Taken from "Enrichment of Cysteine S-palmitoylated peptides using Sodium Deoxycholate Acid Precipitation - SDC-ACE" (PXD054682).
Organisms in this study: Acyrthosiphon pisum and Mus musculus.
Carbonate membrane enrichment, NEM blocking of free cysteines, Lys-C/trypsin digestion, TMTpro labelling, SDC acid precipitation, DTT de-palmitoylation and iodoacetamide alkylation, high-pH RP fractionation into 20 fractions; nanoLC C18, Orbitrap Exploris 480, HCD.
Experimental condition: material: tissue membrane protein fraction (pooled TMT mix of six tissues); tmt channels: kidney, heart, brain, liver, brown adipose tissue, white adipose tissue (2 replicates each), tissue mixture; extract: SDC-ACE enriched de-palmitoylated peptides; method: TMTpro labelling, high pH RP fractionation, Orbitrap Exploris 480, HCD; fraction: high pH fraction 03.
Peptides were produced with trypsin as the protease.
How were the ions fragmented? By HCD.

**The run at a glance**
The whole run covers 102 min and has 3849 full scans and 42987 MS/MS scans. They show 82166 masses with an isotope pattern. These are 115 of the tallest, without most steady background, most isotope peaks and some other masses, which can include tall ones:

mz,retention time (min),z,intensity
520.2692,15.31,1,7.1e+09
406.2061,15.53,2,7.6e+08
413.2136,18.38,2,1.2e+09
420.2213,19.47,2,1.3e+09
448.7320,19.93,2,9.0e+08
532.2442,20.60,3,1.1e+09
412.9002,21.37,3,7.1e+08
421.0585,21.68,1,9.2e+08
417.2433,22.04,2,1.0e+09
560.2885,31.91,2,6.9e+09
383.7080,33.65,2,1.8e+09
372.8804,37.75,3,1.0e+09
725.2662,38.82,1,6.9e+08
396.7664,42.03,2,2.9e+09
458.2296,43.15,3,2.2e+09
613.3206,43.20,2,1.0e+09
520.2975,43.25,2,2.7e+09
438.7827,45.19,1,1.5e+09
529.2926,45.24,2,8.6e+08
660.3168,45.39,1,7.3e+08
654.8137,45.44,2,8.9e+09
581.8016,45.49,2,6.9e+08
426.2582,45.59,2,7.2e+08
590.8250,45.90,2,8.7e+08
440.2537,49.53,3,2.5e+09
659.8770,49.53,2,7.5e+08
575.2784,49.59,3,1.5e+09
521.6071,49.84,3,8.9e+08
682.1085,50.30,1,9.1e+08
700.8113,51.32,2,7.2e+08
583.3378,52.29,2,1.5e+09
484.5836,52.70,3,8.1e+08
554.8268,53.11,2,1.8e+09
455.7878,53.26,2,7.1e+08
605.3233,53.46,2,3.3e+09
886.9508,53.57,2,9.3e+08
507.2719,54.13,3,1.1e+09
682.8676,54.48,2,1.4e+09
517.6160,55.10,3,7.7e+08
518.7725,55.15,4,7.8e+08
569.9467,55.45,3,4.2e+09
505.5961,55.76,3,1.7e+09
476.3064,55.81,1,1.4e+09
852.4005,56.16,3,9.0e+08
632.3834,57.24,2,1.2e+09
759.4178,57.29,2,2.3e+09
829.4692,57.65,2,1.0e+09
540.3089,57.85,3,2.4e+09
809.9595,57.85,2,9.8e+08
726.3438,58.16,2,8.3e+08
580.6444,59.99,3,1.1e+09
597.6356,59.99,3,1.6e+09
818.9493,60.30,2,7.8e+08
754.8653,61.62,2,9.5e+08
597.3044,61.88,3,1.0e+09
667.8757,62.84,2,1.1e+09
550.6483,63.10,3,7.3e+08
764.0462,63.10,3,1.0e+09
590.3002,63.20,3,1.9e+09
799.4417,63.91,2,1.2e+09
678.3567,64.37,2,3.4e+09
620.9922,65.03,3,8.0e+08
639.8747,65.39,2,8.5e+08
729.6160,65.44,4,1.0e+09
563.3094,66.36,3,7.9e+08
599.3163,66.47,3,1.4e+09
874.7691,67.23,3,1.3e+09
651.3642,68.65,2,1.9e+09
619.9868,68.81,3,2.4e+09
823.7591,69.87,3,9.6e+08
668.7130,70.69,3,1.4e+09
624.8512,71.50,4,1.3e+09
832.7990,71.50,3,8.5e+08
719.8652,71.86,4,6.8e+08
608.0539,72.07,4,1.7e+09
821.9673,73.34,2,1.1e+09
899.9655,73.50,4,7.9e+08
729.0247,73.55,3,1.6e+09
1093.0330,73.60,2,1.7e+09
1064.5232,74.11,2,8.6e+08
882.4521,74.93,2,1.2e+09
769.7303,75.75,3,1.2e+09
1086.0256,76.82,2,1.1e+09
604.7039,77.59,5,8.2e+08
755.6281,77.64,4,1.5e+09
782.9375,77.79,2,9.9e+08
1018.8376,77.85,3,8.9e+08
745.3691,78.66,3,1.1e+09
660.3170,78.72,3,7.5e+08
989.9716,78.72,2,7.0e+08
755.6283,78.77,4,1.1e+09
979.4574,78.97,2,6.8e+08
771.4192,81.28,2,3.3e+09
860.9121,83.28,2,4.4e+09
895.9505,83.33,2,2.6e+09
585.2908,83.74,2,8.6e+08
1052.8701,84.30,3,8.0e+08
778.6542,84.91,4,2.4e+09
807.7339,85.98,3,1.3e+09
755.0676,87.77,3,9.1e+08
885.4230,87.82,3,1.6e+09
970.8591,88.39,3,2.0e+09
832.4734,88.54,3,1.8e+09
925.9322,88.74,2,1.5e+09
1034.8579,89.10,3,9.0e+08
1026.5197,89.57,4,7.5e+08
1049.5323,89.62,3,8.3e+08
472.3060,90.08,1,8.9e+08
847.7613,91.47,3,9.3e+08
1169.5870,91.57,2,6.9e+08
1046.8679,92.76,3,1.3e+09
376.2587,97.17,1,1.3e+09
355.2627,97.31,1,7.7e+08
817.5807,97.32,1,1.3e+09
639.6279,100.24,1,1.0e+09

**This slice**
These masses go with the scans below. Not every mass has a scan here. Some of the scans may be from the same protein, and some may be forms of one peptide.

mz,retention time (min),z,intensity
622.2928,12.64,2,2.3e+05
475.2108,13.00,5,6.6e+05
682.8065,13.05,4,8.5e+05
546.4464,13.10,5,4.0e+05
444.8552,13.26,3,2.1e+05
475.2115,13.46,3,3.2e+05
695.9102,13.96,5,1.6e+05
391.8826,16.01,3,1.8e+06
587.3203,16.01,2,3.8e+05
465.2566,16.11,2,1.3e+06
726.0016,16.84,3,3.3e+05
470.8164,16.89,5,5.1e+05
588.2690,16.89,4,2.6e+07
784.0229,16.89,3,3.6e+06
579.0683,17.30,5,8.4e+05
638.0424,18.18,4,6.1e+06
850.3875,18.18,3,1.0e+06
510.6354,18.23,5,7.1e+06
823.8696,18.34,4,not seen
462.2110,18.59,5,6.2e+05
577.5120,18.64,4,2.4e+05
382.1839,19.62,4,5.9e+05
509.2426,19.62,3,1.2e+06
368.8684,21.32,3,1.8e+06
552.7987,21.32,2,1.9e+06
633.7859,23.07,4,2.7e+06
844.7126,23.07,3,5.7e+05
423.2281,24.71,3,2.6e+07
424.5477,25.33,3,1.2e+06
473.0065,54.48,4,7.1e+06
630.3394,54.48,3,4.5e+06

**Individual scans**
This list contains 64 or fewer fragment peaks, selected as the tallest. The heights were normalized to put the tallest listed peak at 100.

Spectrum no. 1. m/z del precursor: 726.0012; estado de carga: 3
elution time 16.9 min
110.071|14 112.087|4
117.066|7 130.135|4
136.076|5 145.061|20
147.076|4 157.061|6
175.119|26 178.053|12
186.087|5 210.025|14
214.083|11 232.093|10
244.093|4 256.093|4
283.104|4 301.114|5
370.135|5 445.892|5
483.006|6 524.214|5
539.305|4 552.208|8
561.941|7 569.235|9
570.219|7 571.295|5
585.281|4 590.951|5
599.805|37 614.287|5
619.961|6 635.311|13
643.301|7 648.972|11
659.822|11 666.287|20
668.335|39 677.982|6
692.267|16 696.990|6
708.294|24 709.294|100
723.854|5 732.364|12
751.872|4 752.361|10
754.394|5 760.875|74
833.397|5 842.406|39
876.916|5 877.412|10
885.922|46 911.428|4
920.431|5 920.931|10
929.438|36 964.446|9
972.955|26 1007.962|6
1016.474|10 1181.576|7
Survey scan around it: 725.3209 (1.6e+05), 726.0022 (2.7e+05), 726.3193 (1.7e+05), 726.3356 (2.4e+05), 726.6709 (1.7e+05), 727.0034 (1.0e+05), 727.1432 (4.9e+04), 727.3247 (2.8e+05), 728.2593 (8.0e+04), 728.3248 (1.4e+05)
ID: SGSSSSYGQHGSGSRQSLGHGR
How sure: 0.99
Next best: none close
From: Hornerin (HRNR, Q86YZ3, Homo sapiens), a common contaminant
Ions assigned: 175.119 -> y1, 539.305 -> y5, 754.394 -> y7, 571.295 -> y11++, 599.805 -> y12++, 668.335 -> y13++, 732.364 -> y14++, 760.875 -> y15++, 842.406 -> y16++, 885.922 -> y17++, 929.438 -> y18++, 972.955 -> y19++, 648.972 -> y19+++, 1016.474 -> y20++, 677.982 -> y20+++, 696.990 -> y21+++, 145.061 -> b2, 232.093 -> b3, 1181.576 -> y12-NH3, 659.822 -> y13-NH3++, 723.854 -> y14-NH3++, 751.872 -> y15-H2O++, 752.361 -> y15-NH3++, 833.397 -> y16-H2O++, 876.916 -> y17-H2O++, 877.412 -> y17-NH3++, 920.431 -> y18-H2O++, 920.931 -> y18-NH3++, 964.446 -> y19-NH3++, 1007.962 -> y20-NH3++, 214.083 -> b3-H2O, 301.114 -> b4-H2O, 117.066 -> a2, 186.087 -> internal GQ, 110.071 -> H immonium, 112.087 -> R-NH3 immonium, 136.076 -> Y immonium

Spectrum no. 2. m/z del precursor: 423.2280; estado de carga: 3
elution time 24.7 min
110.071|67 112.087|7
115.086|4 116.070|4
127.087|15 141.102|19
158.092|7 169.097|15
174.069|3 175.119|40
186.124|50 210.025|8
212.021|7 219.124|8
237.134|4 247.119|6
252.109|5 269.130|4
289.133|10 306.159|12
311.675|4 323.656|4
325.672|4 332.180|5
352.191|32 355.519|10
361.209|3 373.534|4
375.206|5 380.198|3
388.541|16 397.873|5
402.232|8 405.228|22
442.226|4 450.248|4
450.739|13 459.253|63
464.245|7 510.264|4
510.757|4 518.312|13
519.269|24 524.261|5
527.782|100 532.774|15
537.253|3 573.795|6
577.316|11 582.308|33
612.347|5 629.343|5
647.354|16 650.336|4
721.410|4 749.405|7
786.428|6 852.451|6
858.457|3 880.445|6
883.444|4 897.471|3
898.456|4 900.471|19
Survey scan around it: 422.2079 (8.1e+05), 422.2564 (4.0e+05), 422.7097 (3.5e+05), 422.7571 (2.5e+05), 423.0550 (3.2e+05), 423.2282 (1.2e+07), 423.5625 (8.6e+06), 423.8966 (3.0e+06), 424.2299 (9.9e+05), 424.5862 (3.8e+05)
ID: NVHNREIVMR
How sure: 0.99
Next best: none close
From: Alpha-mannosidase 2 (Man2a1, P27046)
Ions assigned: 175.119 -> y1, 306.159 -> y2, 405.228 -> y3, 518.312 -> y4, 647.354 -> y5, 402.232 -> y6++, 459.253 -> y7++, 527.782 -> y8++, 352.191 -> y8+++, 577.316 -> y9++, 158.092 -> y1-NH3, 289.133 -> y2-NH3, 629.343 -> y5-H2O, 786.428 -> y6-NH3, 900.471 -> y7-NH3, 450.248 -> y7-H2O++, 450.739 -> y7-NH3++, 519.269 -> y8-NH3++, 186.124 -> a2, 237.134 -> internal VH, 252.109 -> internal HN, 537.253 -> internal HNRE, 110.071 -> H immonium, 112.087 -> R-NH3 immonium

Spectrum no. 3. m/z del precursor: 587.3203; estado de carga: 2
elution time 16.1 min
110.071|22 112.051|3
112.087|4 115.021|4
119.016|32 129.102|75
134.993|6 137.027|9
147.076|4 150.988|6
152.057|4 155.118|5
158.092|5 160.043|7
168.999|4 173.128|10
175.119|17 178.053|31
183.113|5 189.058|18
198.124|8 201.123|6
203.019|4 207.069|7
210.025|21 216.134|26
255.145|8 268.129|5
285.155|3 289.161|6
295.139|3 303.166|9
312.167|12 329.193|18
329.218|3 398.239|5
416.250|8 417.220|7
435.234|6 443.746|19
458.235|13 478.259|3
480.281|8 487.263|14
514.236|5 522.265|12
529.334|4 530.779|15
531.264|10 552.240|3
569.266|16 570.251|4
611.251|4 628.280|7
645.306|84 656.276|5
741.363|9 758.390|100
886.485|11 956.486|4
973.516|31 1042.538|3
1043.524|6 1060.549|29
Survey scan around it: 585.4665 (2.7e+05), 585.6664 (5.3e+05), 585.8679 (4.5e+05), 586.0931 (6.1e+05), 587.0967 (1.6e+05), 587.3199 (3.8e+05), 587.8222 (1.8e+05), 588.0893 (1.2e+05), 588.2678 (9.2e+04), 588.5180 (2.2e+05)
ID: ISSKINNQNR
How sure: 0.99
Next best: none close
From: Alpha-mannosidase 2 (Man2a1, P27046)
Ions assigned: 175.119 -> y1, 289.161 -> y2, 417.220 -> y3, 531.264 -> y4, 645.306 -> y5, 758.390 -> y6, 886.485 -> y7, 443.746 -> y7++, 973.516 -> y8, 487.263 -> y8++, 1060.549 -> y9, 530.779 -> y9++, 201.123 -> b2, 416.250 -> b4, 529.334 -> b5, 158.092 -> y1-NH3, 514.236 -> y4-NH3, 628.280 -> y5-NH3, 741.363 -> y6-NH3, 435.234 -> y7-NH3++, 956.486 -> y8-NH3, 478.259 -> y8-H2O++, 1042.538 -> y9-H2O, 1043.524 -> y9-NH3, 522.265 -> y9-NH3++, 183.113 -> b2-H2O, 398.239 -> b4-H2O, 173.128 -> a2, 198.124 -> internal SK-H2O, 216.134 -> internal SK, 285.155 -> internal SSK-H2O, 303.166 -> internal SSK, 329.218 -> internal SKI, 112.087 -> R-NH3 immonium

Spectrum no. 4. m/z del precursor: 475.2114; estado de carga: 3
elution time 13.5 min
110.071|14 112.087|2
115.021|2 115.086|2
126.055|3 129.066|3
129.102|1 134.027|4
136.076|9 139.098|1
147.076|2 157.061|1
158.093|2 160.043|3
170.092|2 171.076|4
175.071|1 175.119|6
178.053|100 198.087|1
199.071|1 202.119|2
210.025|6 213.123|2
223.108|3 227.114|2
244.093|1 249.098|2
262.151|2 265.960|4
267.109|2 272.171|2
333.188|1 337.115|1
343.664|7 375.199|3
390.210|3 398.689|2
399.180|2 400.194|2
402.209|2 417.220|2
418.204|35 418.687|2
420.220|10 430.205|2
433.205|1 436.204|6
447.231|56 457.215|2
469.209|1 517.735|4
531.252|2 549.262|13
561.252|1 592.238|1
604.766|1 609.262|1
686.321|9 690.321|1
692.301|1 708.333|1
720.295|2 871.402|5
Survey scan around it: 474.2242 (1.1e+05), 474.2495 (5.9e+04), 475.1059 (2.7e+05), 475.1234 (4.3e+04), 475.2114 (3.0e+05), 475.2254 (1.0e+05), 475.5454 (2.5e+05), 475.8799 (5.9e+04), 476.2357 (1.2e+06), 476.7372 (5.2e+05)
ID: QSSSYGQHESASR
How sure: 0.99
Next best: none close
From: Hornerin (HRNR, Q86YZ3, Homo sapiens), a common contaminant
Ions assigned: 175.119 -> y1, 262.151 -> y2, 333.188 -> y3, 420.220 -> y4, 549.262 -> y5, 686.321 -> y6, 343.664 -> y6++, 871.402 -> y8, 436.204 -> y8++, 517.735 -> y9++, 561.252 -> y10++, 604.766 -> y11++, 158.093 -> y1-NH3, 402.209 -> y4-H2O, 531.252 -> y5-H2O, 398.689 -> y7-H2O++, 399.180 -> y7-NH3++, 198.087 -> b2-H2O, 199.071 -> b2-NH3, 592.238 -> b6-H2O, 720.295 -> b7-H2O, 469.209 -> parent-H2O+++, 110.071 -> H immonium, 112.087 -> R-NH3 immonium, 136.076 -> Y immonium

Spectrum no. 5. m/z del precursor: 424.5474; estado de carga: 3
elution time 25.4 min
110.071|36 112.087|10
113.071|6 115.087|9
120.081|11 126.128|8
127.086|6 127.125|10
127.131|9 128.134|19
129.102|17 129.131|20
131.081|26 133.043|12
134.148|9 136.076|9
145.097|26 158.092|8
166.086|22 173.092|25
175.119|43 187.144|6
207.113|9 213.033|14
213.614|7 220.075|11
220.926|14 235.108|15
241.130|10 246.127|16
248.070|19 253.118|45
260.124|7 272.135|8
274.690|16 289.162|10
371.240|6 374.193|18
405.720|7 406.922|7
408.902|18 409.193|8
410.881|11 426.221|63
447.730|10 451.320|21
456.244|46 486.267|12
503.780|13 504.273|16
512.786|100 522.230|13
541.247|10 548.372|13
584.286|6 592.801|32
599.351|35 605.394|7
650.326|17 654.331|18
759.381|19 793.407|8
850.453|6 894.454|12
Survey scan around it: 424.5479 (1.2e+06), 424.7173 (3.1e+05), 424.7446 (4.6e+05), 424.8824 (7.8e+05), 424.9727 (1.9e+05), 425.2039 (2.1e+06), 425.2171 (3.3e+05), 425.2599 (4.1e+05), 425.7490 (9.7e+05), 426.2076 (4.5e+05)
ID: SC(+57.02)LTRLDHNR
How sure: 0.99
Next best: none close
From: Malate dehydrogenase, cytoplasmic (Mdh1, P14152)
Ions assigned: 175.119 -> y1, 289.162 -> y2, 426.221 -> y3, 213.614 -> y3++, 541.247 -> y4, 654.331 -> y5, 405.720 -> y6++, 456.244 -> y7++, 512.786 -> y8++, 592.801 -> y9++, 248.070 -> b2, 158.092 -> y1-NH3, 272.135 -> y2-NH3, 409.193 -> y3-NH3, 793.407 -> y6-NH3, 894.454 -> y7-NH3, 447.730 -> y7-NH3++, 503.780 -> y8-H2O++, 504.273 -> y8-NH3++, 584.286 -> y9-NH3++, 220.075 -> a2, 371.240 -> internal LTR, 486.267 -> internal TRLD, 110.071 -> H immonium, 112.087 -> R-NH3 immonium, 133.043 -> C(cam) immonium

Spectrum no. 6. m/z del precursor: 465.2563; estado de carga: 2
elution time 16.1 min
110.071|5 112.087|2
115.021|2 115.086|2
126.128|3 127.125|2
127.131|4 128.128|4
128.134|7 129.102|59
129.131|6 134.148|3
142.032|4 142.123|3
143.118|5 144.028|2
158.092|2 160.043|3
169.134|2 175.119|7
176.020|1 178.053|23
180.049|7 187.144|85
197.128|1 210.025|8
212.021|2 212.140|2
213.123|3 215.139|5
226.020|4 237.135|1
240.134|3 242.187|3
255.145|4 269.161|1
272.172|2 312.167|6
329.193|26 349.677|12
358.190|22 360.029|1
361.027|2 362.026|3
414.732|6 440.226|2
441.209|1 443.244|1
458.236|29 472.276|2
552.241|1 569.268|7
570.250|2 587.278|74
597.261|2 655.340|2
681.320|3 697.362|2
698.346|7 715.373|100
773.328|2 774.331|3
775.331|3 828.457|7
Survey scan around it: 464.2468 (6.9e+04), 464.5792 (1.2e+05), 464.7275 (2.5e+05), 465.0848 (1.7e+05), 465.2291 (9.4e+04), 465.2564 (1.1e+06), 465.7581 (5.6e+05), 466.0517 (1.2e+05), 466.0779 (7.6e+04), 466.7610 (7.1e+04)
ID: TLKEEGPR
How sure: 0.99
Next best: none close
From: UDP-N-acetylglucosamine transporter (Slc35a3, Q8R1T4)
Ions assigned: 175.119 -> y1, 272.172 -> y2, 329.193 -> y3, 458.236 -> y4, 587.278 -> y5, 715.373 -> y6, 358.190 -> y6++, 828.457 -> y7, 414.732 -> y7++, 215.139 -> b2, 472.276 -> b4, 158.092 -> y1-NH3, 255.145 -> y2-NH3, 312.167 -> y3-NH3, 440.226 -> y4-H2O, 441.209 -> y4-NH3, 569.268 -> y5-H2O, 570.250 -> y5-NH3, 697.362 -> y6-H2O, 698.346 -> y6-NH3, 349.677 -> y6-NH3++, 197.128 -> b2-H2O, 187.144 -> a2, 242.187 -> internal LK, 112.087 -> R-NH3 immonium

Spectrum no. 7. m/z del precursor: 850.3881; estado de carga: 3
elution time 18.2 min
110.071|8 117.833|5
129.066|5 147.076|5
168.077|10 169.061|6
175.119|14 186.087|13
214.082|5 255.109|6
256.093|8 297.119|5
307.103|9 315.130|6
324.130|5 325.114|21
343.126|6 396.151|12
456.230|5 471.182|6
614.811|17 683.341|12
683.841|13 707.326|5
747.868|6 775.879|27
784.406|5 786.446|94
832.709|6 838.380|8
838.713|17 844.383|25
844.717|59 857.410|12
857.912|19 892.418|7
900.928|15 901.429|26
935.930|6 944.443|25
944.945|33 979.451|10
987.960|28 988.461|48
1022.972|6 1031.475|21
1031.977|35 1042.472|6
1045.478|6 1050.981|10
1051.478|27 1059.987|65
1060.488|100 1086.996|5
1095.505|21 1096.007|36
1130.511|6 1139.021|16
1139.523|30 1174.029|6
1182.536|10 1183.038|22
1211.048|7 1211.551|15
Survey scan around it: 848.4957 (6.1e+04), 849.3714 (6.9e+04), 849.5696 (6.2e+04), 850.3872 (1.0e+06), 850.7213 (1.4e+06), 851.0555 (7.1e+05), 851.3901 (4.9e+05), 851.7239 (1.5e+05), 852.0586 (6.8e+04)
ID: QGSSAGSSSSYGQHGSGSRQSLGHSR
How sure: 0.99
Next best: none close
From: Hornerin (HRNR, Q86YZ3, Homo sapiens), a common contaminant
Ions assigned: 175.119 -> y1, 456.230 -> y4, 784.406 -> y7, 614.811 -> y12++, 683.341 -> y13++, 775.879 -> y15++, 857.410 -> y16++, 900.928 -> y17++, 944.443 -> y18++, 987.960 -> y19++, 1031.475 -> y20++, 1059.987 -> y21++, 1095.505 -> y22++, 1139.021 -> y23++, 1182.536 -> y24++, 1211.048 -> y25++, 186.087 -> b2, 892.418 -> y17-NH3++, 935.930 -> y18-NH3++, 979.451 -> y19-NH3++, 1050.981 -> y21-H2O++, 1051.478 -> y21-NH3++, 1086.996 -> y22-NH3++, 1130.511 -> y23-NH3++, 1174.029 -> y24-NH3++, 168.077 -> b2-H2O, 169.061 -> b2-NH3, 255.109 -> b3-H2O, 256.093 -> b3-NH3, 343.126 -> b4-NH3, 471.182 -> b6-NH3, 844.383 -> parent-H2O+++, 844.717 -> parent-NH3+++, 129.066 -> internal AG, 110.071 -> H immonium, 683.841 -> y13++ isotope, 857.912 -> y16++ isotope, 901.429 -> y17++ isotope, 944.945 -> y18++ isotope, 988.461 -> y19++ isotope, 1031.977 -> y20++ isotope, 1060.488 -> y21++ isotope, 1096.007 -> y22++ isotope, 1139.523 -> y23++ isotope, 1183.038 -> y24++ isotope, 1211.551 -> y25++ isotope

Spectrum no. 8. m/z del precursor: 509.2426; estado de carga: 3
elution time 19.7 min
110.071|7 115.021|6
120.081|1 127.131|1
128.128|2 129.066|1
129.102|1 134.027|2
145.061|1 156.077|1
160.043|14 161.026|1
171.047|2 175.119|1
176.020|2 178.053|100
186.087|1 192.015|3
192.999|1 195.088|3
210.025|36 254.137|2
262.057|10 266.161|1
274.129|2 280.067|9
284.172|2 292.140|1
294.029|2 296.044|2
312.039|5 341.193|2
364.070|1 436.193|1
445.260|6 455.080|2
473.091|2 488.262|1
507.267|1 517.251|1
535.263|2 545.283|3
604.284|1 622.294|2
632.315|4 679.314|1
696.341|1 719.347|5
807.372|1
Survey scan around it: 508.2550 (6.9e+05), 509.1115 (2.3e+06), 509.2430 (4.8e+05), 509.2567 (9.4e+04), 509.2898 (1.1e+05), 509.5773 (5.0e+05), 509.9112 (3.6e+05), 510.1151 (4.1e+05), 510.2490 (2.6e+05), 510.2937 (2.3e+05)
ID: GPHGSVSGQSSGFGHK
How sure: 0.90
Next best: none close
From: Hornerin (HRNR, Q86YZ3, Homo sapiens), a common contaminant
Ions assigned: 284.172 -> y2, 341.193 -> y3, 488.262 -> y4, 545.283 -> y5, 632.315 -> y6, 719.347 -> y7, 292.140 -> b3, 436.193 -> b5, 535.263 -> b6, 622.294 -> b7, 679.314 -> b8, 807.372 -> b9, 129.102 -> y1-H2O, 266.161 -> y2-H2O, 274.129 -> b3-H2O, 517.251 -> b6-H2O, 604.284 -> b7-H2O, 507.267 -> a6, 110.071 -> H immonium, 120.081 -> F immonium

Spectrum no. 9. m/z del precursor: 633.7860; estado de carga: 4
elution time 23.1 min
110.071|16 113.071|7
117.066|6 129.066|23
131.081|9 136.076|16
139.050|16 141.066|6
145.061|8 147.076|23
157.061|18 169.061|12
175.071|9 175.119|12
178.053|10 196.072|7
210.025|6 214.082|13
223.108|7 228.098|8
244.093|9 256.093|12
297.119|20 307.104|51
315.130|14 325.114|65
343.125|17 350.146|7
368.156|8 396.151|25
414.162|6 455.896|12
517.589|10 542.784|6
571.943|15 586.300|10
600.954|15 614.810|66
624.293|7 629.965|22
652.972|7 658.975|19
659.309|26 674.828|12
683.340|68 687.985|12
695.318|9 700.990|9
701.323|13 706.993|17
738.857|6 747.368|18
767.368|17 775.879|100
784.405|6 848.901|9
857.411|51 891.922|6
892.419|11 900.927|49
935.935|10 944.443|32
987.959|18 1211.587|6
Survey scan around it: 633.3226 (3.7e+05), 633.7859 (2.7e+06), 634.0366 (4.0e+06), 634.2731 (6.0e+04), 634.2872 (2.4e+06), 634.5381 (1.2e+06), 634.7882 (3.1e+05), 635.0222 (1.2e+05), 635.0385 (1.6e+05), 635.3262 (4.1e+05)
Relative to scan 7, this peptide measures about 17.03 Da lighter. Shared peaks include scan 7's y7, y12++, y13++, y15++, y16++, y17++, y18++ and y19++. Moved by the same mass: scan 7's b2 to 169.061.
ID: (-17.03)-QGSSAGSSSSYGQHGSGSRQSLGHSR
How sure: 0.99
Next best: none close
From: Hornerin (HRNR, Q86YZ3, Homo sapiens), a common contaminant
Ions assigned: 175.119 -> y1, 784.405 -> y7, 542.784 -> y10++, 586.300 -> y11++, 614.810 -> y12++, 683.340 -> y13++, 455.896 -> y13+++, 747.368 -> y14++, 775.879 -> y15++, 517.589 -> y15+++, 857.411 -> y16++, 571.943 -> y16+++, 900.927 -> y17++, 600.954 -> y17+++, 944.443 -> y18++, 629.965 -> y18+++, 987.959 -> y19++, 658.975 -> y19+++, 687.985 -> y20+++, 706.993 -> y21+++, 169.061 -> b2, 256.093 -> b3, 343.125 -> b4, 414.162 -> b5, 1211.587 -> y12-NH3, 674.828 -> y13-NH3++, 738.857 -> y14-NH3++, 848.901 -> y16-NH3++, 891.922 -> y17-H2O++, 892.419 -> y17-NH3++, 935.935 -> y18-NH3++, 325.114 -> b4-H2O, 396.151 -> b5-H2O, 141.066 -> a2, 228.098 -> a3, 315.130 -> a4, 117.066 -> internal GS-CO, 129.066 -> internal AG, 145.061 -> internal GS, 147.076 -> internal SS-CO, 157.061 -> internal SS-H2O, 175.071 -> internal SS, 110.071 -> H immonium, 136.076 -> Y immonium, 659.309 -> y19+++ isotope

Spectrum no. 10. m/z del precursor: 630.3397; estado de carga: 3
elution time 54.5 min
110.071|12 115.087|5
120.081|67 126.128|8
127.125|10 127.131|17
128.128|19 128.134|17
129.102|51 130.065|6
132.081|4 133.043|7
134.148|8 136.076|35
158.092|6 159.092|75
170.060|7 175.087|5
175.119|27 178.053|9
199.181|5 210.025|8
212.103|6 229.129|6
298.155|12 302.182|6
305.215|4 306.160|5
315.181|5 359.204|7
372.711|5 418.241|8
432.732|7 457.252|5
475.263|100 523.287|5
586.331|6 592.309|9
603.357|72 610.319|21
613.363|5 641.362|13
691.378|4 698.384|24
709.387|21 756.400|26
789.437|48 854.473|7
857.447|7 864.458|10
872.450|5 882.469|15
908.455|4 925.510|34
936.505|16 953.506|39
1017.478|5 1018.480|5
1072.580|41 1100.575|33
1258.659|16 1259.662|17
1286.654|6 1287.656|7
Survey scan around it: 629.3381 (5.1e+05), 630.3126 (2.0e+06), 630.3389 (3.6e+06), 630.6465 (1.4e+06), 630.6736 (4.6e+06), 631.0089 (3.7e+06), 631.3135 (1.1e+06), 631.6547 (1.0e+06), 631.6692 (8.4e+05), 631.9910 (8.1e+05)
ID: ILREEGPSAFWKGTAAR
How sure: 0.99
Next best: none close
From: Electrogenic aspartate/glutamate antiporter SLC25A12, mitochondrial (Slc25a12, Q8BH59)
Ions assigned: 175.119 -> y1, 418.241 -> y4, 475.263 -> y5, 603.357 -> y6, 302.182 -> y6++, 789.437 -> y7, 936.505 -> y8, 641.362 -> b5, 698.384 -> b6, 882.469 -> b8, 953.506 -> b9, 1100.575 -> b10, 1286.654 -> b11, 158.092 -> y1-NH3, 229.129 -> y2-NH3, 457.252 -> y5-H2O, 586.331 -> y6-NH3, 864.458 -> b8-H2O, 432.732 -> b8-H2O++, 199.181 -> a2, 613.363 -> a5, 854.473 -> a8, 925.510 -> a9, 1072.580 -> a10, 1258.659 -> a11, 315.181 -> internal WK, 120.081 -> F immonium, 159.092 -> W immonium, 1259.662 -> a11 isotope, 1287.656 -> b11 isotope

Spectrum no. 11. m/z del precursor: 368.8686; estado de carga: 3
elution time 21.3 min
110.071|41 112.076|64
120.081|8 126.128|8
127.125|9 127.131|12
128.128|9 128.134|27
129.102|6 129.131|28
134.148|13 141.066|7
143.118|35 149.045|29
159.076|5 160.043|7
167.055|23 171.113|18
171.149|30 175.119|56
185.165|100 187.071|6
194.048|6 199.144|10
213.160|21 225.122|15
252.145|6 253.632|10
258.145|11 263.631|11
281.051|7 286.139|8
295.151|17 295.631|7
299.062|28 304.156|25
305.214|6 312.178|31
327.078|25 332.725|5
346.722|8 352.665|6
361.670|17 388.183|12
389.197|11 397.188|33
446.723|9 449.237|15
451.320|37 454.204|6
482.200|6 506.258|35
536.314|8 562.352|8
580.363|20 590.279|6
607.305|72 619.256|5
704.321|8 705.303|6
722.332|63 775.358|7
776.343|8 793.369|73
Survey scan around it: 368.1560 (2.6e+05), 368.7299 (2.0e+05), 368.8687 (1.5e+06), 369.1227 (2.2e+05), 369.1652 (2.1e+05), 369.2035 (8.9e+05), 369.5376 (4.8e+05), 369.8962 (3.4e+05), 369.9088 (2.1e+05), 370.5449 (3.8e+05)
ID: LVVADTGHHR
How sure: 0.99
Next best: none close
From: NHL repeat-containing protein 2 (Nhlrc2, Q8BZW8)
Ions assigned: 175.119 -> y1, 312.178 -> y2, 449.237 -> y3, 225.122 -> y3++, 506.258 -> y4, 253.632 -> y4++, 607.305 -> y5, 304.156 -> y5++, 722.332 -> y6, 361.670 -> y6++, 793.369 -> y7, 397.188 -> y7++, 446.723 -> y8++, 213.160 -> b2, 295.151 -> y2-NH3, 590.279 -> y5-NH3, 704.321 -> y6-H2O, 705.303 -> y6-NH3, 352.665 -> y6-H2O++, 775.358 -> y7-H2O, 776.343 -> y7-NH3, 388.183 -> y7-H2O++, 185.165 -> a2, 141.066 -> internal TG-H2O, 143.118 -> internal VA-CO, 159.076 -> internal TG, 171.113 -> internal VA, 171.149 -> internal VV-CO, 187.071 -> internal AD, 199.144 -> internal VV, 286.139 -> internal VAD, 110.071 -> H immonium

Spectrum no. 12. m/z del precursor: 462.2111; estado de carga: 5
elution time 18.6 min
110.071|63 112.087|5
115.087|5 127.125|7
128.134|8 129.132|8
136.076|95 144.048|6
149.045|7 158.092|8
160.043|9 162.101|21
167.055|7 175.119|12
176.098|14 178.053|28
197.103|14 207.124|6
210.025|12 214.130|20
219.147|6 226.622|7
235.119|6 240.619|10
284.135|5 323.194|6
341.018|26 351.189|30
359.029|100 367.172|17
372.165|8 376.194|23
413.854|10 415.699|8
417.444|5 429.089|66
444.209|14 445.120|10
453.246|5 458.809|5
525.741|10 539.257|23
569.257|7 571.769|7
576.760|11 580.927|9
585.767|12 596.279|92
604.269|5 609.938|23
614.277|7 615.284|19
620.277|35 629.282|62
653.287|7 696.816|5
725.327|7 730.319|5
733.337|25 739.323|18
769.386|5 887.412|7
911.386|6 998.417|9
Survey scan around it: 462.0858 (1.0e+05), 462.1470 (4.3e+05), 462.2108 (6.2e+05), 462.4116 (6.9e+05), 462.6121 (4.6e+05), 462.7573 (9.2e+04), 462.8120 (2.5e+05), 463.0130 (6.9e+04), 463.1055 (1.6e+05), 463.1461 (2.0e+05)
ID: GRHESGSRQ(+0.98)SSSYGPHGYGSGR
How sure: 0.90
Next best: none close
From: Hornerin (HRNR, Q86YZ3, Homo sapiens), a common contaminant
Ions assigned: 175.119 -> y1, 376.194 -> y4, 539.257 -> y5, 596.279 -> y6, 733.337 -> y7, 367.172 -> y7++, 415.699 -> y8++, 887.412 -> y9, 444.209 -> y9++, 525.741 -> y10++, 569.257 -> y11++, 580.927 -> y17+++, 609.938 -> y18+++, 214.130 -> b2, 351.189 -> b3, 176.098 -> b3++, 240.619 -> b4++, 284.135 -> b5++, 585.767 -> b11++, 629.282 -> b12++, 739.323 -> b14++, 158.092 -> y1-NH3, 197.103 -> b2-NH3, 576.760 -> b11-H2O++, 620.277 -> b12-H2O++, 730.319 -> b14-H2O++, 323.194 -> a3, 458.809 -> parent-NH3^5, 207.124 -> internal PH-CO, 235.119 -> internal PH, 110.071 -> H immonium, 112.087 -> R-NH3 immonium, 136.076 -> Y immonium

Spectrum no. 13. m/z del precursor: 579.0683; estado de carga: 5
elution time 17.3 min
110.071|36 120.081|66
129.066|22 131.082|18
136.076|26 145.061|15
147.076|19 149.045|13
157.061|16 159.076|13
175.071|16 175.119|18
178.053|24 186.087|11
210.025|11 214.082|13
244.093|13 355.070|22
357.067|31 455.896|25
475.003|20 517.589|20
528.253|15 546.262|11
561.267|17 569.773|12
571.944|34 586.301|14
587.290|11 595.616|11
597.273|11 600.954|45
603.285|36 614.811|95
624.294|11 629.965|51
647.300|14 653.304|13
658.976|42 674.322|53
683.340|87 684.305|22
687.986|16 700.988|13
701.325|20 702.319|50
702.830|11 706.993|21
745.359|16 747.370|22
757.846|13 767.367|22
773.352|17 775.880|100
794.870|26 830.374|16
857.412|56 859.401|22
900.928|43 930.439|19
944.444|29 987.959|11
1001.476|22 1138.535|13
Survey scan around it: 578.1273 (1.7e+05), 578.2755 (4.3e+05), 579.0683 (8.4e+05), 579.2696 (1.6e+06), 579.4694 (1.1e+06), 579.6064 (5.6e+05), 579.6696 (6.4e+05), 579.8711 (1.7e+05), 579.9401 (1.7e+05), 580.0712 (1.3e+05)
Against scan 7, the neutral mass is about 342.16 Da heavier. The peaks in common include that scan's y1, y12++, y13++, y15++, y16++, y17++, y18++ and y19++. Shifted by that mass: that scan's b2 to 528.253 (b5 here).
ID: GERQGSSAGSSSSYGQHGSGSRQSLGHSR
How sure: 0.99
Next best: none close
From: Hornerin (HRNR, Q86YZ3, Homo sapiens), a common contaminant
Ions assigned: 175.119 -> y1, 586.301 -> y11++, 614.811 -> y12++, 683.340 -> y13++, 455.896 -> y13+++, 747.370 -> y14++, 775.880 -> y15++, 517.589 -> y15+++, 857.412 -> y16++, 571.944 -> y16+++, 900.928 -> y17++, 600.954 -> y17+++, 944.444 -> y18++, 629.965 -> y18+++, 987.959 -> y19++, 658.976 -> y19+++, 687.986 -> y20+++, 706.993 -> y21+++, 528.253 -> b5, 702.319 -> b7, 773.352 -> b8, 830.374 -> b9, 597.273 -> b6-H2O, 684.305 -> b7-H2O, 159.076 -> a2, 674.322 -> a7, 745.359 -> a8, 129.066 -> internal AG, 145.061 -> internal GS, 147.076 -> internal SS-CO, 157.061 -> internal SS-H2O, 175.071 -> internal SS, 186.087 -> internal QG, 110.071 -> H immonium, 136.076 -> Y immonium

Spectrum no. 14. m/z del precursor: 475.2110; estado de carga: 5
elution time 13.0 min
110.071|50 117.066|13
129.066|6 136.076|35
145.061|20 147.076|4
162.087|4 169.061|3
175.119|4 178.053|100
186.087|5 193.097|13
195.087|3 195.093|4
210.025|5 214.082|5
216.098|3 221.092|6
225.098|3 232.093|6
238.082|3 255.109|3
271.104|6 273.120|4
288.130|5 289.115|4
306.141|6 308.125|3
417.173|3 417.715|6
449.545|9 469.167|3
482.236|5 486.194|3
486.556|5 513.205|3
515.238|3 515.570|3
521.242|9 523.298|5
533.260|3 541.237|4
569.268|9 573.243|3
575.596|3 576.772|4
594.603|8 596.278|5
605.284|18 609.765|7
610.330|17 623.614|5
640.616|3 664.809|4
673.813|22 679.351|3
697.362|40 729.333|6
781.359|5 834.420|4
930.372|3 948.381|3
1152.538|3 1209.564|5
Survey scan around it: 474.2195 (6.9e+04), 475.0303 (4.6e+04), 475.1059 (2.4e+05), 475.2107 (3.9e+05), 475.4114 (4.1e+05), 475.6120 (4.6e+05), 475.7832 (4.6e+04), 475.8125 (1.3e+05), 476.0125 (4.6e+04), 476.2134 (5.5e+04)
ID: SGSGQSSGYSQHGSGSSHSSGYRK
How sure: 0.99
Next best: none close
From: Hornerin (HRNR, Q86YZ3, Homo sapiens), a common contaminant
Ions assigned: 523.298 -> y4, 610.330 -> y5, 697.362 -> y6, 834.420 -> y7, 417.715 -> y7++, 533.260 -> y10++, 1152.538 -> y11, 576.772 -> y11++, 1209.564 -> y12, 605.284 -> y12++, 673.813 -> y13++, 449.545 -> y13+++, 781.359 -> y15++, 521.242 -> y15+++, 575.596 -> y16+++, 594.603 -> y17+++, 623.614 -> y18+++, 145.061 -> b2, 232.093 -> b3, 289.115 -> b4, 417.173 -> b5, 679.351 -> y6-H2O, 596.278 -> y12-H2O++, 664.809 -> y13-H2O++, 729.333 -> y14-NH3++, 214.082 -> b3-H2O, 271.104 -> b4-H2O, 486.194 -> b6-H2O, 117.066 -> a2, 186.087 -> internal GQ, 193.097 -> internal GY-CO, 195.087 -> internal HG, 216.098 -> internal QS, 221.092 -> internal GY, 225.098 -> internal SH, 255.109 -> internal SGQ-H2O, 273.120 -> internal SGQ, 308.125 -> internal SGY, 110.071 -> H immonium, 136.076 -> Y immonium

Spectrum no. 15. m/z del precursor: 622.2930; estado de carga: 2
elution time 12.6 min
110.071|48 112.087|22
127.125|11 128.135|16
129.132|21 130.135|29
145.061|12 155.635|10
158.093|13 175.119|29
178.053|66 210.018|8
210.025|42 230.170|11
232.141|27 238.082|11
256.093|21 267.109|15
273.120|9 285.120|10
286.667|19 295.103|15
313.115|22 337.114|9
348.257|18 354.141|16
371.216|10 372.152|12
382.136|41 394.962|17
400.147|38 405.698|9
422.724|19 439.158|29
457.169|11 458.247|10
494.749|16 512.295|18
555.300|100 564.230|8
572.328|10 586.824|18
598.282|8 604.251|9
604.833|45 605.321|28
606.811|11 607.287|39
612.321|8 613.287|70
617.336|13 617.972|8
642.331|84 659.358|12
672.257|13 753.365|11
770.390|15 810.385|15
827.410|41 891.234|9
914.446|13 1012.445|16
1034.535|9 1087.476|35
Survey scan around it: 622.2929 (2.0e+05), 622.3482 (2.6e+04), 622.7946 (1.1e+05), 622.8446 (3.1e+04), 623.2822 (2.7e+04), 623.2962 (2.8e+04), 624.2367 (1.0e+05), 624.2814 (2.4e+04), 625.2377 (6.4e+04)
ID: (-17.03)-QGSGSGQSPSRGR
How sure: 0.99
Next best: none close
From: Hornerin (HRNR, Q86YZ3, Homo sapiens), a common contaminant
Ions assigned: 175.119 -> y1, 232.141 -> y2, 572.328 -> y5, 659.358 -> y6, 422.724 -> y8++, 494.749 -> y10++, 256.093 -> b3, 313.115 -> b4, 400.147 -> b5, 457.169 -> b6, 672.257 -> b8, 1012.445 -> b11, 158.093 -> y1-NH3, 371.216 -> y3-NH3, 458.247 -> y4-NH3, 555.300 -> y5-NH3, 642.331 -> y6-NH3, 770.390 -> y7-NH3, 827.410 -> y8-NH3, 914.446 -> y9-NH3, 238.082 -> b3-H2O, 295.103 -> b4-H2O, 382.136 -> b5-H2O, 439.158 -> b6-H2O, 285.120 -> a4, 372.152 -> a5, 613.287 -> parent-H2O++, 145.061 -> internal GS, 273.120 -> internal SGQ, 112.087 -> R-NH3 immonium

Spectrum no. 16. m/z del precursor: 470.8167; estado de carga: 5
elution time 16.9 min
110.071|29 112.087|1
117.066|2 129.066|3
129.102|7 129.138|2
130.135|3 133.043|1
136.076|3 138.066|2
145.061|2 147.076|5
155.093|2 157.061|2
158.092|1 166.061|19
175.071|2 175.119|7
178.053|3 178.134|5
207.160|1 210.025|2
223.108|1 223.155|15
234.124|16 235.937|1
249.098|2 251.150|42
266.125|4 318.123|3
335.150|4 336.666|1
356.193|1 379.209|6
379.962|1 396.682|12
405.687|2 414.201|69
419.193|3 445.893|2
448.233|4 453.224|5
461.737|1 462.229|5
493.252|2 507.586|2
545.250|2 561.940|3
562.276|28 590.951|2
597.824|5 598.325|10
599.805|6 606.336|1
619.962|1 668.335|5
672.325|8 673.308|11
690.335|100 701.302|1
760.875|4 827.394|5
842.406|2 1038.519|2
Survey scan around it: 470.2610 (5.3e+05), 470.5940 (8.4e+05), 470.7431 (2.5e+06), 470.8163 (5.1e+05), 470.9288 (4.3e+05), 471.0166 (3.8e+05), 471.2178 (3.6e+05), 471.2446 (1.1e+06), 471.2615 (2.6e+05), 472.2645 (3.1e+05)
Relative to scan 1, the neutral mass is about 174.07 Da heavier. Shared peaks include scan 1's y1, y12++, y13++, y15++ and y16++.
ID: SSSGSSSSYGQHGSGSRQSLGHGR
How sure: 0.90
Next best: none close
From: Hornerin (HRNR, Q86YZ3, Homo sapiens), a common contaminant
Ions assigned: 175.119 -> y1, 599.805 -> y12++, 668.335 -> y13++, 445.893 -> y13+++, 760.875 -> y15++, 507.586 -> y15+++, 842.406 -> y16++, 561.940 -> y16+++, 590.951 -> y17+++, 619.962 -> y18+++, 175.071 -> b2, 158.092 -> y1-NH3, 157.061 -> b2-H2O, 147.076 -> a2, 110.071 -> H immonium, 112.087 -> R-NH3 immonium, 136.076 -> Y immonium
Apparently also in the isolation window: LHQNIC(+57.02)R (2+), giving 251.150 -> b2, 335.150 -> y2, 379.209 -> b3, 448.233 -> y3, 493.252 -> b4, 562.276 -> y4, 606.336 -> b5, 690.335 -> y5, 827.394 -> y6

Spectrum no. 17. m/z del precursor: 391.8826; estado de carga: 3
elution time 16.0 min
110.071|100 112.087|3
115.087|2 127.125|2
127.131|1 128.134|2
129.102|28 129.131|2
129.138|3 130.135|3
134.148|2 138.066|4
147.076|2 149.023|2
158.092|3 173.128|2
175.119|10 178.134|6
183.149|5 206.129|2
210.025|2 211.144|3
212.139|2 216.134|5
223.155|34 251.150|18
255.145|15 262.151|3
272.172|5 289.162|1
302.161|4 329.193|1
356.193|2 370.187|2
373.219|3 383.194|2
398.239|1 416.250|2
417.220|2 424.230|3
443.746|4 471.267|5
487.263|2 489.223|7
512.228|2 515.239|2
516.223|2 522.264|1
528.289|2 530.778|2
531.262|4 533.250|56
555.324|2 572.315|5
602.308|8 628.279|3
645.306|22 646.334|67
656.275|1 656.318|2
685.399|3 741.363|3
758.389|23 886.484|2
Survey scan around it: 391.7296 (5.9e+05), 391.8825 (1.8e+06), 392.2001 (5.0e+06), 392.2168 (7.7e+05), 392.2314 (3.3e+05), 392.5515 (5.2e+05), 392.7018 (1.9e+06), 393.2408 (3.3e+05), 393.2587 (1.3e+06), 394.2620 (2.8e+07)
The same neutral mass as scan 3, in a different charge state and at about the same time. Recurring here: that scan's y3, y4, y5, y6, y7, y7++, y8++ and y9++.
ID: ISSKINNQNR
How sure: 0.99
Next best: none close
From: Alpha-mannosidase 2 (Man2a1, P27046)
Ions assigned: 175.119 -> y1, 289.162 -> y2, 417.220 -> y3, 531.262 -> y4, 645.306 -> y5, 758.389 -> y6, 886.484 -> y7, 443.746 -> y7++, 487.263 -> y8++, 530.778 -> y9++, 416.250 -> b4, 158.092 -> y1-NH3, 628.279 -> y5-NH3, 741.363 -> y6-NH3, 522.264 -> y9-NH3++, 398.239 -> b4-H2O, 173.128 -> a2, 112.087 -> R-NH3 immonium

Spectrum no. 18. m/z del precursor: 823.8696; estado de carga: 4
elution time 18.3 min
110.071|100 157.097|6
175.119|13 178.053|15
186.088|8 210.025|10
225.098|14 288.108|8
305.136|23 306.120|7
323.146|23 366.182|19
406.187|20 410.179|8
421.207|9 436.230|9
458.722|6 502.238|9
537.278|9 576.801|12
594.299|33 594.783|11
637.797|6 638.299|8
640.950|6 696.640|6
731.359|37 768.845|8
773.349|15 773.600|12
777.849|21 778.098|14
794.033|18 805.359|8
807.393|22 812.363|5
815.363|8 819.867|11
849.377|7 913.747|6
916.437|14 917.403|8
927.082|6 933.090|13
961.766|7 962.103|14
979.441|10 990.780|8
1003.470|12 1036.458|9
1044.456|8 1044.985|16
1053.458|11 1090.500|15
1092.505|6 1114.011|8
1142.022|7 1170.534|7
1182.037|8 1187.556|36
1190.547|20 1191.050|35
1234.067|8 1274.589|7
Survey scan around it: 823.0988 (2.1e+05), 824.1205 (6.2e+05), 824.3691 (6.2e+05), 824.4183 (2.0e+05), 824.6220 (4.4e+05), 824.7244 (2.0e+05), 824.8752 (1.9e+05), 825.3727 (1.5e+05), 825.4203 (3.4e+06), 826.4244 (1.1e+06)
ID: GQHSSGSGQSPGHGQRGSGSGQSPSSGQHGTGFGR
How sure: 0.99
Next best: none close
From: Hornerin (HRNR, Q86YZ3, Homo sapiens), a common contaminant
Ions assigned: 175.119 -> y1, 436.230 -> y4, 537.278 -> y5, 594.299 -> y6, 731.359 -> y7, 366.182 -> y7++, 916.437 -> y9, 458.722 -> y9++, 1003.470 -> y10, 502.238 -> y10++, 1090.500 -> y11, 1187.556 -> y12, 1274.589 -> y13, 637.797 -> y13++, 1044.985 -> y22++, 1142.022 -> y24++, 1190.547 -> y25++, 794.033 -> y25+++, 1234.067 -> y26++, 913.747 -> y29+++, 961.766 -> y31+++, 990.780 -> y32+++, 1036.458 -> y33+++, 186.088 -> b2, 323.146 -> b3, 410.179 -> b4, 773.349 -> b16++, 917.403 -> b20++, 1053.458 -> b23++, 421.207 -> y8-H2O++, 1170.534 -> y12-NH3, 1182.037 -> y25-NH3++, 305.136 -> b3-H2O, 306.120 -> b3-NH3, 1044.456 -> b23-H2O++, 225.098 -> internal HS, 110.071 -> H immonium, 638.299 -> y13++ isotope, 962.103 -> y31+++ isotope, 1191.050 -> y25++ isotope

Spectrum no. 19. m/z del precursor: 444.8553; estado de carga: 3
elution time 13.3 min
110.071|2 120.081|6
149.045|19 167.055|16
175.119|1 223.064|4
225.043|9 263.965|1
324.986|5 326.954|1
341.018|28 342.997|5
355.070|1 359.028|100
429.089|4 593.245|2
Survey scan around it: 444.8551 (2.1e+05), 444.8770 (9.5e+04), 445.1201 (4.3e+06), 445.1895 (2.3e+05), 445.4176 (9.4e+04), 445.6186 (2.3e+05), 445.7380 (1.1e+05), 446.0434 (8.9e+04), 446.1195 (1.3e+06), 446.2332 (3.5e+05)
ID: FC(+57.02)C(+57.02)EHRHMR
How sure: 0.90
Next best: none close
From: Protein shisa-7 (Shisa7, Q8C3Q5)
Ions assigned: 175.119 -> y1, 593.245 -> y8++, 110.071 -> H immonium, 120.081 -> F immonium

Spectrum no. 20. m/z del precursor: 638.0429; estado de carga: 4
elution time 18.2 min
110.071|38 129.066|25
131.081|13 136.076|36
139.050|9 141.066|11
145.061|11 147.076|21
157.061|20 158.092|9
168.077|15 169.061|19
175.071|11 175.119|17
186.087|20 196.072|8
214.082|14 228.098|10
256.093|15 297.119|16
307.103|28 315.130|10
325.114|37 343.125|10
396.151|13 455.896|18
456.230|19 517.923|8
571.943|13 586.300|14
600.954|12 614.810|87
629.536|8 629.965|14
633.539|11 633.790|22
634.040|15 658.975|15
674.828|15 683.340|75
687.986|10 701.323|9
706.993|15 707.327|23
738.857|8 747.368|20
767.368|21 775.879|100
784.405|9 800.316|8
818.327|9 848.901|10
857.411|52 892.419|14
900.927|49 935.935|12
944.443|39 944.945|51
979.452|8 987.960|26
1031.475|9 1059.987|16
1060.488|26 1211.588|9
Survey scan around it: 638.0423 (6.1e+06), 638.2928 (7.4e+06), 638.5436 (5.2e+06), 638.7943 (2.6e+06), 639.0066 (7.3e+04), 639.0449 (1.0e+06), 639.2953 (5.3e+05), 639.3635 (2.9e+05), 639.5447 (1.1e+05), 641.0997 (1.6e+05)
The same neutral mass as scan 7, in a different charge state and at about the same time. Recurring here: that scan's y13++, y15++, y16++, y17++, y18++, y19++, y20++ and y21++.
ID: QGSSAGSSSSYGQHGSGSRQSLGHSR
How sure: 0.99
Next best: none close
From: Hornerin (HRNR, Q86YZ3, Homo sapiens), a common contaminant
Ions assigned: 175.119 -> y1, 456.230 -> y4, 784.405 -> y7, 586.300 -> y11++, 614.810 -> y12++, 683.340 -> y13++, 455.896 -> y13+++, 747.368 -> y14++, 775.879 -> y15++, 857.411 -> y16++, 571.943 -> y16+++, 900.927 -> y17++, 600.954 -> y17+++, 944.443 -> y18++, 629.965 -> y18+++, 987.960 -> y19++, 658.975 -> y19+++, 1031.475 -> y20++, 687.986 -> y20+++, 1059.987 -> y21++, 706.993 -> y21+++, 186.087 -> b2, 1211.588 -> y12-NH3, 674.828 -> y13-NH3++, 738.857 -> y14-NH3++, 848.901 -> y16-NH3++, 892.419 -> y17-NH3++, 935.935 -> y18-NH3++, 979.452 -> y19-NH3++, 168.077 -> b2-H2O, 169.061 -> b2-NH3, 256.093 -> b3-NH3, 343.125 -> b4-NH3, 818.327 -> b10-H2O, 158.092 -> a2, 633.539 -> parent-H2O++++, 633.790 -> parent-NH3++++, 129.066 -> internal AG, 145.061 -> internal GS, 147.076 -> internal SS-CO, 157.061 -> internal SS-H2O, 175.071 -> internal SS, 110.071 -> H immonium, 136.076 -> Y immonium, 634.040 -> parent-NH3++++ isotope, 707.327 -> y21+++ isotope, 944.945 -> y18++ isotope, 1060.488 -> y21++ isotope

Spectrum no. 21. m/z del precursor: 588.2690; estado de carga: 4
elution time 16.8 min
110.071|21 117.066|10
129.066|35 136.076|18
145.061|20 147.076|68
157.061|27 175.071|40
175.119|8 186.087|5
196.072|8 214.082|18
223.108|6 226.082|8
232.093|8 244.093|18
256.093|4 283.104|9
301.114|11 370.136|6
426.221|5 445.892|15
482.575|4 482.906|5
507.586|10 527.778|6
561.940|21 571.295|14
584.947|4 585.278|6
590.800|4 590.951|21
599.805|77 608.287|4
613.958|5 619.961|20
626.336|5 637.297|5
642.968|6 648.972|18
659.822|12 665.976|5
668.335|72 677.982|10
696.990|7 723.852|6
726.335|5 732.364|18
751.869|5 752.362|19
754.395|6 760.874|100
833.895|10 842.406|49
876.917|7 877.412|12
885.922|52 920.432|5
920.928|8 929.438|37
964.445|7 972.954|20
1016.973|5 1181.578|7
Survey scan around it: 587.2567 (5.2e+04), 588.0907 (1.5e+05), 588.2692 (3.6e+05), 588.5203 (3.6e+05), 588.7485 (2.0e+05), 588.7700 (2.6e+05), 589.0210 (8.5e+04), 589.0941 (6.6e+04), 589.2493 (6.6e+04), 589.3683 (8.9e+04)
The same neutral mass as scan 16, at another charge and at about the same time. The peaks in common include scan 16's y13++, y13+++, y15++, y15+++, y16++, y16+++, y17+++ and y18+++.
ID: SSSGSSSSYGQHGSGSRQSLGHGR
How sure: 0.99
Next best: none close
From: Hornerin (HRNR, Q86YZ3, Homo sapiens), a common contaminant
Ions assigned: 175.119 -> y1, 426.221 -> y4, 626.336 -> y6, 754.395 -> y7, 527.778 -> y10++, 571.295 -> y11++, 599.805 -> y12++, 668.335 -> y13++, 445.892 -> y13+++, 732.364 -> y14++, 760.874 -> y15++, 507.586 -> y15+++, 842.406 -> y16++, 561.940 -> y16+++, 885.922 -> y17++, 590.951 -> y17+++, 929.438 -> y18++, 619.961 -> y18+++, 972.954 -> y19++, 648.972 -> y19+++, 677.982 -> y20+++, 696.990 -> y21+++, 175.071 -> b2, 1181.578 -> y12-NH3, 590.800 -> y12-H2O++, 659.822 -> y13-NH3++, 723.852 -> y14-NH3++, 751.869 -> y15-H2O++, 752.362 -> y15-NH3++, 833.895 -> y16-NH3++, 876.917 -> y17-H2O++, 877.412 -> y17-NH3++, 920.432 -> y18-H2O++, 920.928 -> y18-NH3++, 964.445 -> y19-NH3++, 157.061 -> b2-H2O, 244.093 -> b3-H2O, 301.114 -> b4-H2O, 147.076 -> a2, 117.066 -> internal SG-CO, 145.061 -> internal SG, 186.087 -> internal GQ, 214.082 -> internal SSG-H2O, 232.093 -> internal SSG, 110.071 -> H immonium, 136.076 -> Y immonium

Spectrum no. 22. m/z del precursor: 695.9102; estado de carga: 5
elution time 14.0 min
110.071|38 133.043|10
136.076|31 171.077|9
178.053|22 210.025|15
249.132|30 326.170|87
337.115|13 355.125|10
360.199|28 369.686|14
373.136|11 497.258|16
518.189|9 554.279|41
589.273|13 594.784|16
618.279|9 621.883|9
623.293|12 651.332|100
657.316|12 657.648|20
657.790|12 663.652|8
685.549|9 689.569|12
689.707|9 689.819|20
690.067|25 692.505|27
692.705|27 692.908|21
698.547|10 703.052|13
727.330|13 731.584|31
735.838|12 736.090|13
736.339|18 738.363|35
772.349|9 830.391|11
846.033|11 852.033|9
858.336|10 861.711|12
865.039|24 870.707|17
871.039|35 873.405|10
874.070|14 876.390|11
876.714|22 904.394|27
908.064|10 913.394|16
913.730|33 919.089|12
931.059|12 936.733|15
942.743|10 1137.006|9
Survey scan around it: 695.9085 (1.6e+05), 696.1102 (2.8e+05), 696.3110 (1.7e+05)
ID: (-17.03)-QSSSYGQHESASRHSSGRGQHSSGSGQSPGHGQR
How sure: 0.90
Next best: none close
From: Hornerin (HRNR, Q86YZ3, Homo sapiens), a common contaminant
Ions assigned: 360.199 -> y3, 497.258 -> y4, 249.132 -> y4++, 554.279 -> y5, 651.332 -> y6, 326.170 -> y6++, 738.363 -> y7, 369.686 -> y7++, 689.819 -> y14++, 830.391 -> y25+++, 873.405 -> y26+++, 919.089 -> y27+++, 373.136 -> b4, 858.336 -> b8, 870.707 -> b26+++, 913.394 -> b27+++, 355.125 -> b4-H2O, 518.189 -> b5-H2O, 171.077 -> a2, 692.505 -> parent-NH3^5, 110.071 -> H immonium, 136.076 -> Y immonium, 692.705 -> parent-NH3^5 isotope, 692.908 -> parent-NH3^5 2nd isotope, 871.039 -> b26+++ isotope, 913.730 -> b27+++ isotope

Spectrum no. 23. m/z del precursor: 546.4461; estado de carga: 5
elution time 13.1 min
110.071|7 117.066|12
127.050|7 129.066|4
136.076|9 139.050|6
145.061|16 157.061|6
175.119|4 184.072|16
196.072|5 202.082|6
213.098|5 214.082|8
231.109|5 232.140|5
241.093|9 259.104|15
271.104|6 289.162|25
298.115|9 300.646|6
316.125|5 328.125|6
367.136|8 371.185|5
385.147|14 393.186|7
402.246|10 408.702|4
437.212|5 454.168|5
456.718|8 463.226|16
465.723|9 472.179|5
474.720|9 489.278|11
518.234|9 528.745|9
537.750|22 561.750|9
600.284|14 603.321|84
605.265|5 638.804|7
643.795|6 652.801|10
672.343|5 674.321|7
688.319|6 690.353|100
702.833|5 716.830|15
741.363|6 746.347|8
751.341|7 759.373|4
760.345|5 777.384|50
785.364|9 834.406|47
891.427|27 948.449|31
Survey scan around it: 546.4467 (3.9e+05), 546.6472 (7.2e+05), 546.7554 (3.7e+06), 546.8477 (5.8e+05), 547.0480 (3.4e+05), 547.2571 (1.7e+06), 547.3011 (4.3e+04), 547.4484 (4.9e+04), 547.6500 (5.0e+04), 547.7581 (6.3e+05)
ID: SGQSSRGERQGSSAGSSSSYGQHGSGSR
How sure: 0.90
Next best: none close
From: Hornerin (HRNR, Q86YZ3, Homo sapiens), a common contaminant
Ions assigned: 175.119 -> y1, 463.226 -> y5, 600.284 -> y6, 300.646 -> y6++, 785.364 -> y8, 393.186 -> y8++, 474.720 -> y9++, 518.234 -> y10++, 561.750 -> y11++, 605.265 -> y12++, 145.061 -> b2, 652.801 -> b13++, 688.319 -> b14++, 716.830 -> b15++, 760.345 -> b16++, 127.050 -> b2-H2O, 528.745 -> b10-NH3++, 643.795 -> b13-H2O++, 751.341 -> b16-H2O++, 117.066 -> a2, 184.072 -> internal GSG-H2O, 202.082 -> internal GSG, 110.071 -> H immonium, 136.076 -> Y immonium

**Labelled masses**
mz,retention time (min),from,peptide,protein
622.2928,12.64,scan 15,(-17.03)-QGSGSGQSPSRGR,"HRNR of Homo sapiens, a contaminant"
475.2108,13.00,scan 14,SGSGQSSGYSQHGSGSSHSSGYRK,"HRNR of Homo sapiens, a contaminant"
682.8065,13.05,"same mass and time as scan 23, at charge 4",SGQSSRGERQGSSAGSSSSYGQHGSGSR,"HRNR of Homo sapiens, a contaminant"
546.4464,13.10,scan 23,SGQSSRGERQGSSAGSSSSYGQHGSGSR,"HRNR of Homo sapiens, a contaminant"
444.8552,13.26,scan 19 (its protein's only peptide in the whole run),FC(+57.02)C(+57.02)EHRHMR,Shisa7 (rests on one peptide)
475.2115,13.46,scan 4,QSSSYGQHESASR,"HRNR of Homo sapiens, a contaminant"
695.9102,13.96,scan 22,(-17.03)-QSSSYGQHESASRHSSGRGQHSSGSGQSPGHGQR,"HRNR of Homo sapiens, a contaminant"
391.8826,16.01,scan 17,ISSKINNQNR,Man2a1
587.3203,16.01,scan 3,ISSKINNQNR,Man2a1
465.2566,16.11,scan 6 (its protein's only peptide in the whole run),TLKEEGPR,Slc35a3 (rests on one peptide)
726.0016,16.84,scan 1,SGSSSSYGQHGSGSRQSLGHGR,"HRNR of Homo sapiens, a contaminant"
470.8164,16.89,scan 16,SSSGSSSSYGQHGSGSRQSLGHGR,"HRNR of Homo sapiens, a contaminant"
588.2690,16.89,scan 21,SSSGSSSSYGQHGSGSRQSLGHGR,"HRNR of Homo sapiens, a contaminant"
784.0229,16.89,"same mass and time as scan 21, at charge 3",SSSGSSSSYGQHGSGSRQSLGHGR,"HRNR of Homo sapiens, a contaminant"
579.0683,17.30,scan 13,GERQGSSAGSSSSYGQHGSGSRQSLGHSR,"HRNR of Homo sapiens, a contaminant"
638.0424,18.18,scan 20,QGSSAGSSSSYGQHGSGSRQSLGHSR,"HRNR of Homo sapiens, a contaminant"
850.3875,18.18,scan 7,QGSSAGSSSSYGQHGSGSRQSLGHSR,"HRNR of Homo sapiens, a contaminant"
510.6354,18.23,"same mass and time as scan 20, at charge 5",QGSSAGSSSSYGQHGSGSRQSLGHSR,"HRNR of Homo sapiens, a contaminant"
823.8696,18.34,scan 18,GQHSSGSGQSPGHGQRGSGSGQSPSSGQHGTGFGR,"HRNR of Homo sapiens, a contaminant"
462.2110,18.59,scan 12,GRHESGSRQ(+0.98)SSSYGPHGYGSGR,"HRNR of Homo sapiens, a contaminant"
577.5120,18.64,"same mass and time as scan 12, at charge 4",GRHESGSRQ(+0.98)SSSYGPHGYGSGR,"HRNR of Homo sapiens, a contaminant"
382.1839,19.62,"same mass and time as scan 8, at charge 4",GPHGSVSGQSSGFGHK,"HRNR of Homo sapiens, a contaminant"
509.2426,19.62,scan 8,GPHGSVSGQSSGFGHK,"HRNR of Homo sapiens, a contaminant"
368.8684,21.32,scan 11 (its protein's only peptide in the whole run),LVVADTGHHR,Nhlrc2 (rests on one peptide)
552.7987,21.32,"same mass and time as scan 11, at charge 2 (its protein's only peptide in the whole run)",LVVADTGHHR,Nhlrc2 (rests on one peptide)
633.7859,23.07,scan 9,(-17.03)-QGSSAGSSSSYGQHGSGSRQSLGHSR,"HRNR of Homo sapiens, a contaminant"
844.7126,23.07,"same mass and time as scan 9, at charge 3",(-17.03)-QGSSAGSSSSYGQHGSGSRQSLGHSR,"HRNR of Homo sapiens, a contaminant"
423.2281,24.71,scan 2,NVHNREIVMR,Man2a1
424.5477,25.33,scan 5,SC(+57.02)LTRLDHNR,Mdh1
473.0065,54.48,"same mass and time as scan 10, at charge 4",ILREEGPSAFWKGTAAR,Slc25a12
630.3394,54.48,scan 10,ILREEGPSAFWKGTAAR,Slc25a12

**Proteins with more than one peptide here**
- Scans 1, 4, 7, 8, 9, 12, 13, 14, 15, 16, 18, 20, 21, 22 and 23: 12 peptides of Hornerin (HRNR, Q86YZ3, Homo sapiens), a common contaminant. These scans cover residues 275-298, 396-448, 498-532, 546-567, 652-664 and 689-728 of its 2850 residues.
- Scans 2, 3 and 17: 2 peptides of Alpha-mannosidase 2 (Man2a1, P27046). These scans cover residues 873-892 of its 1150 residues.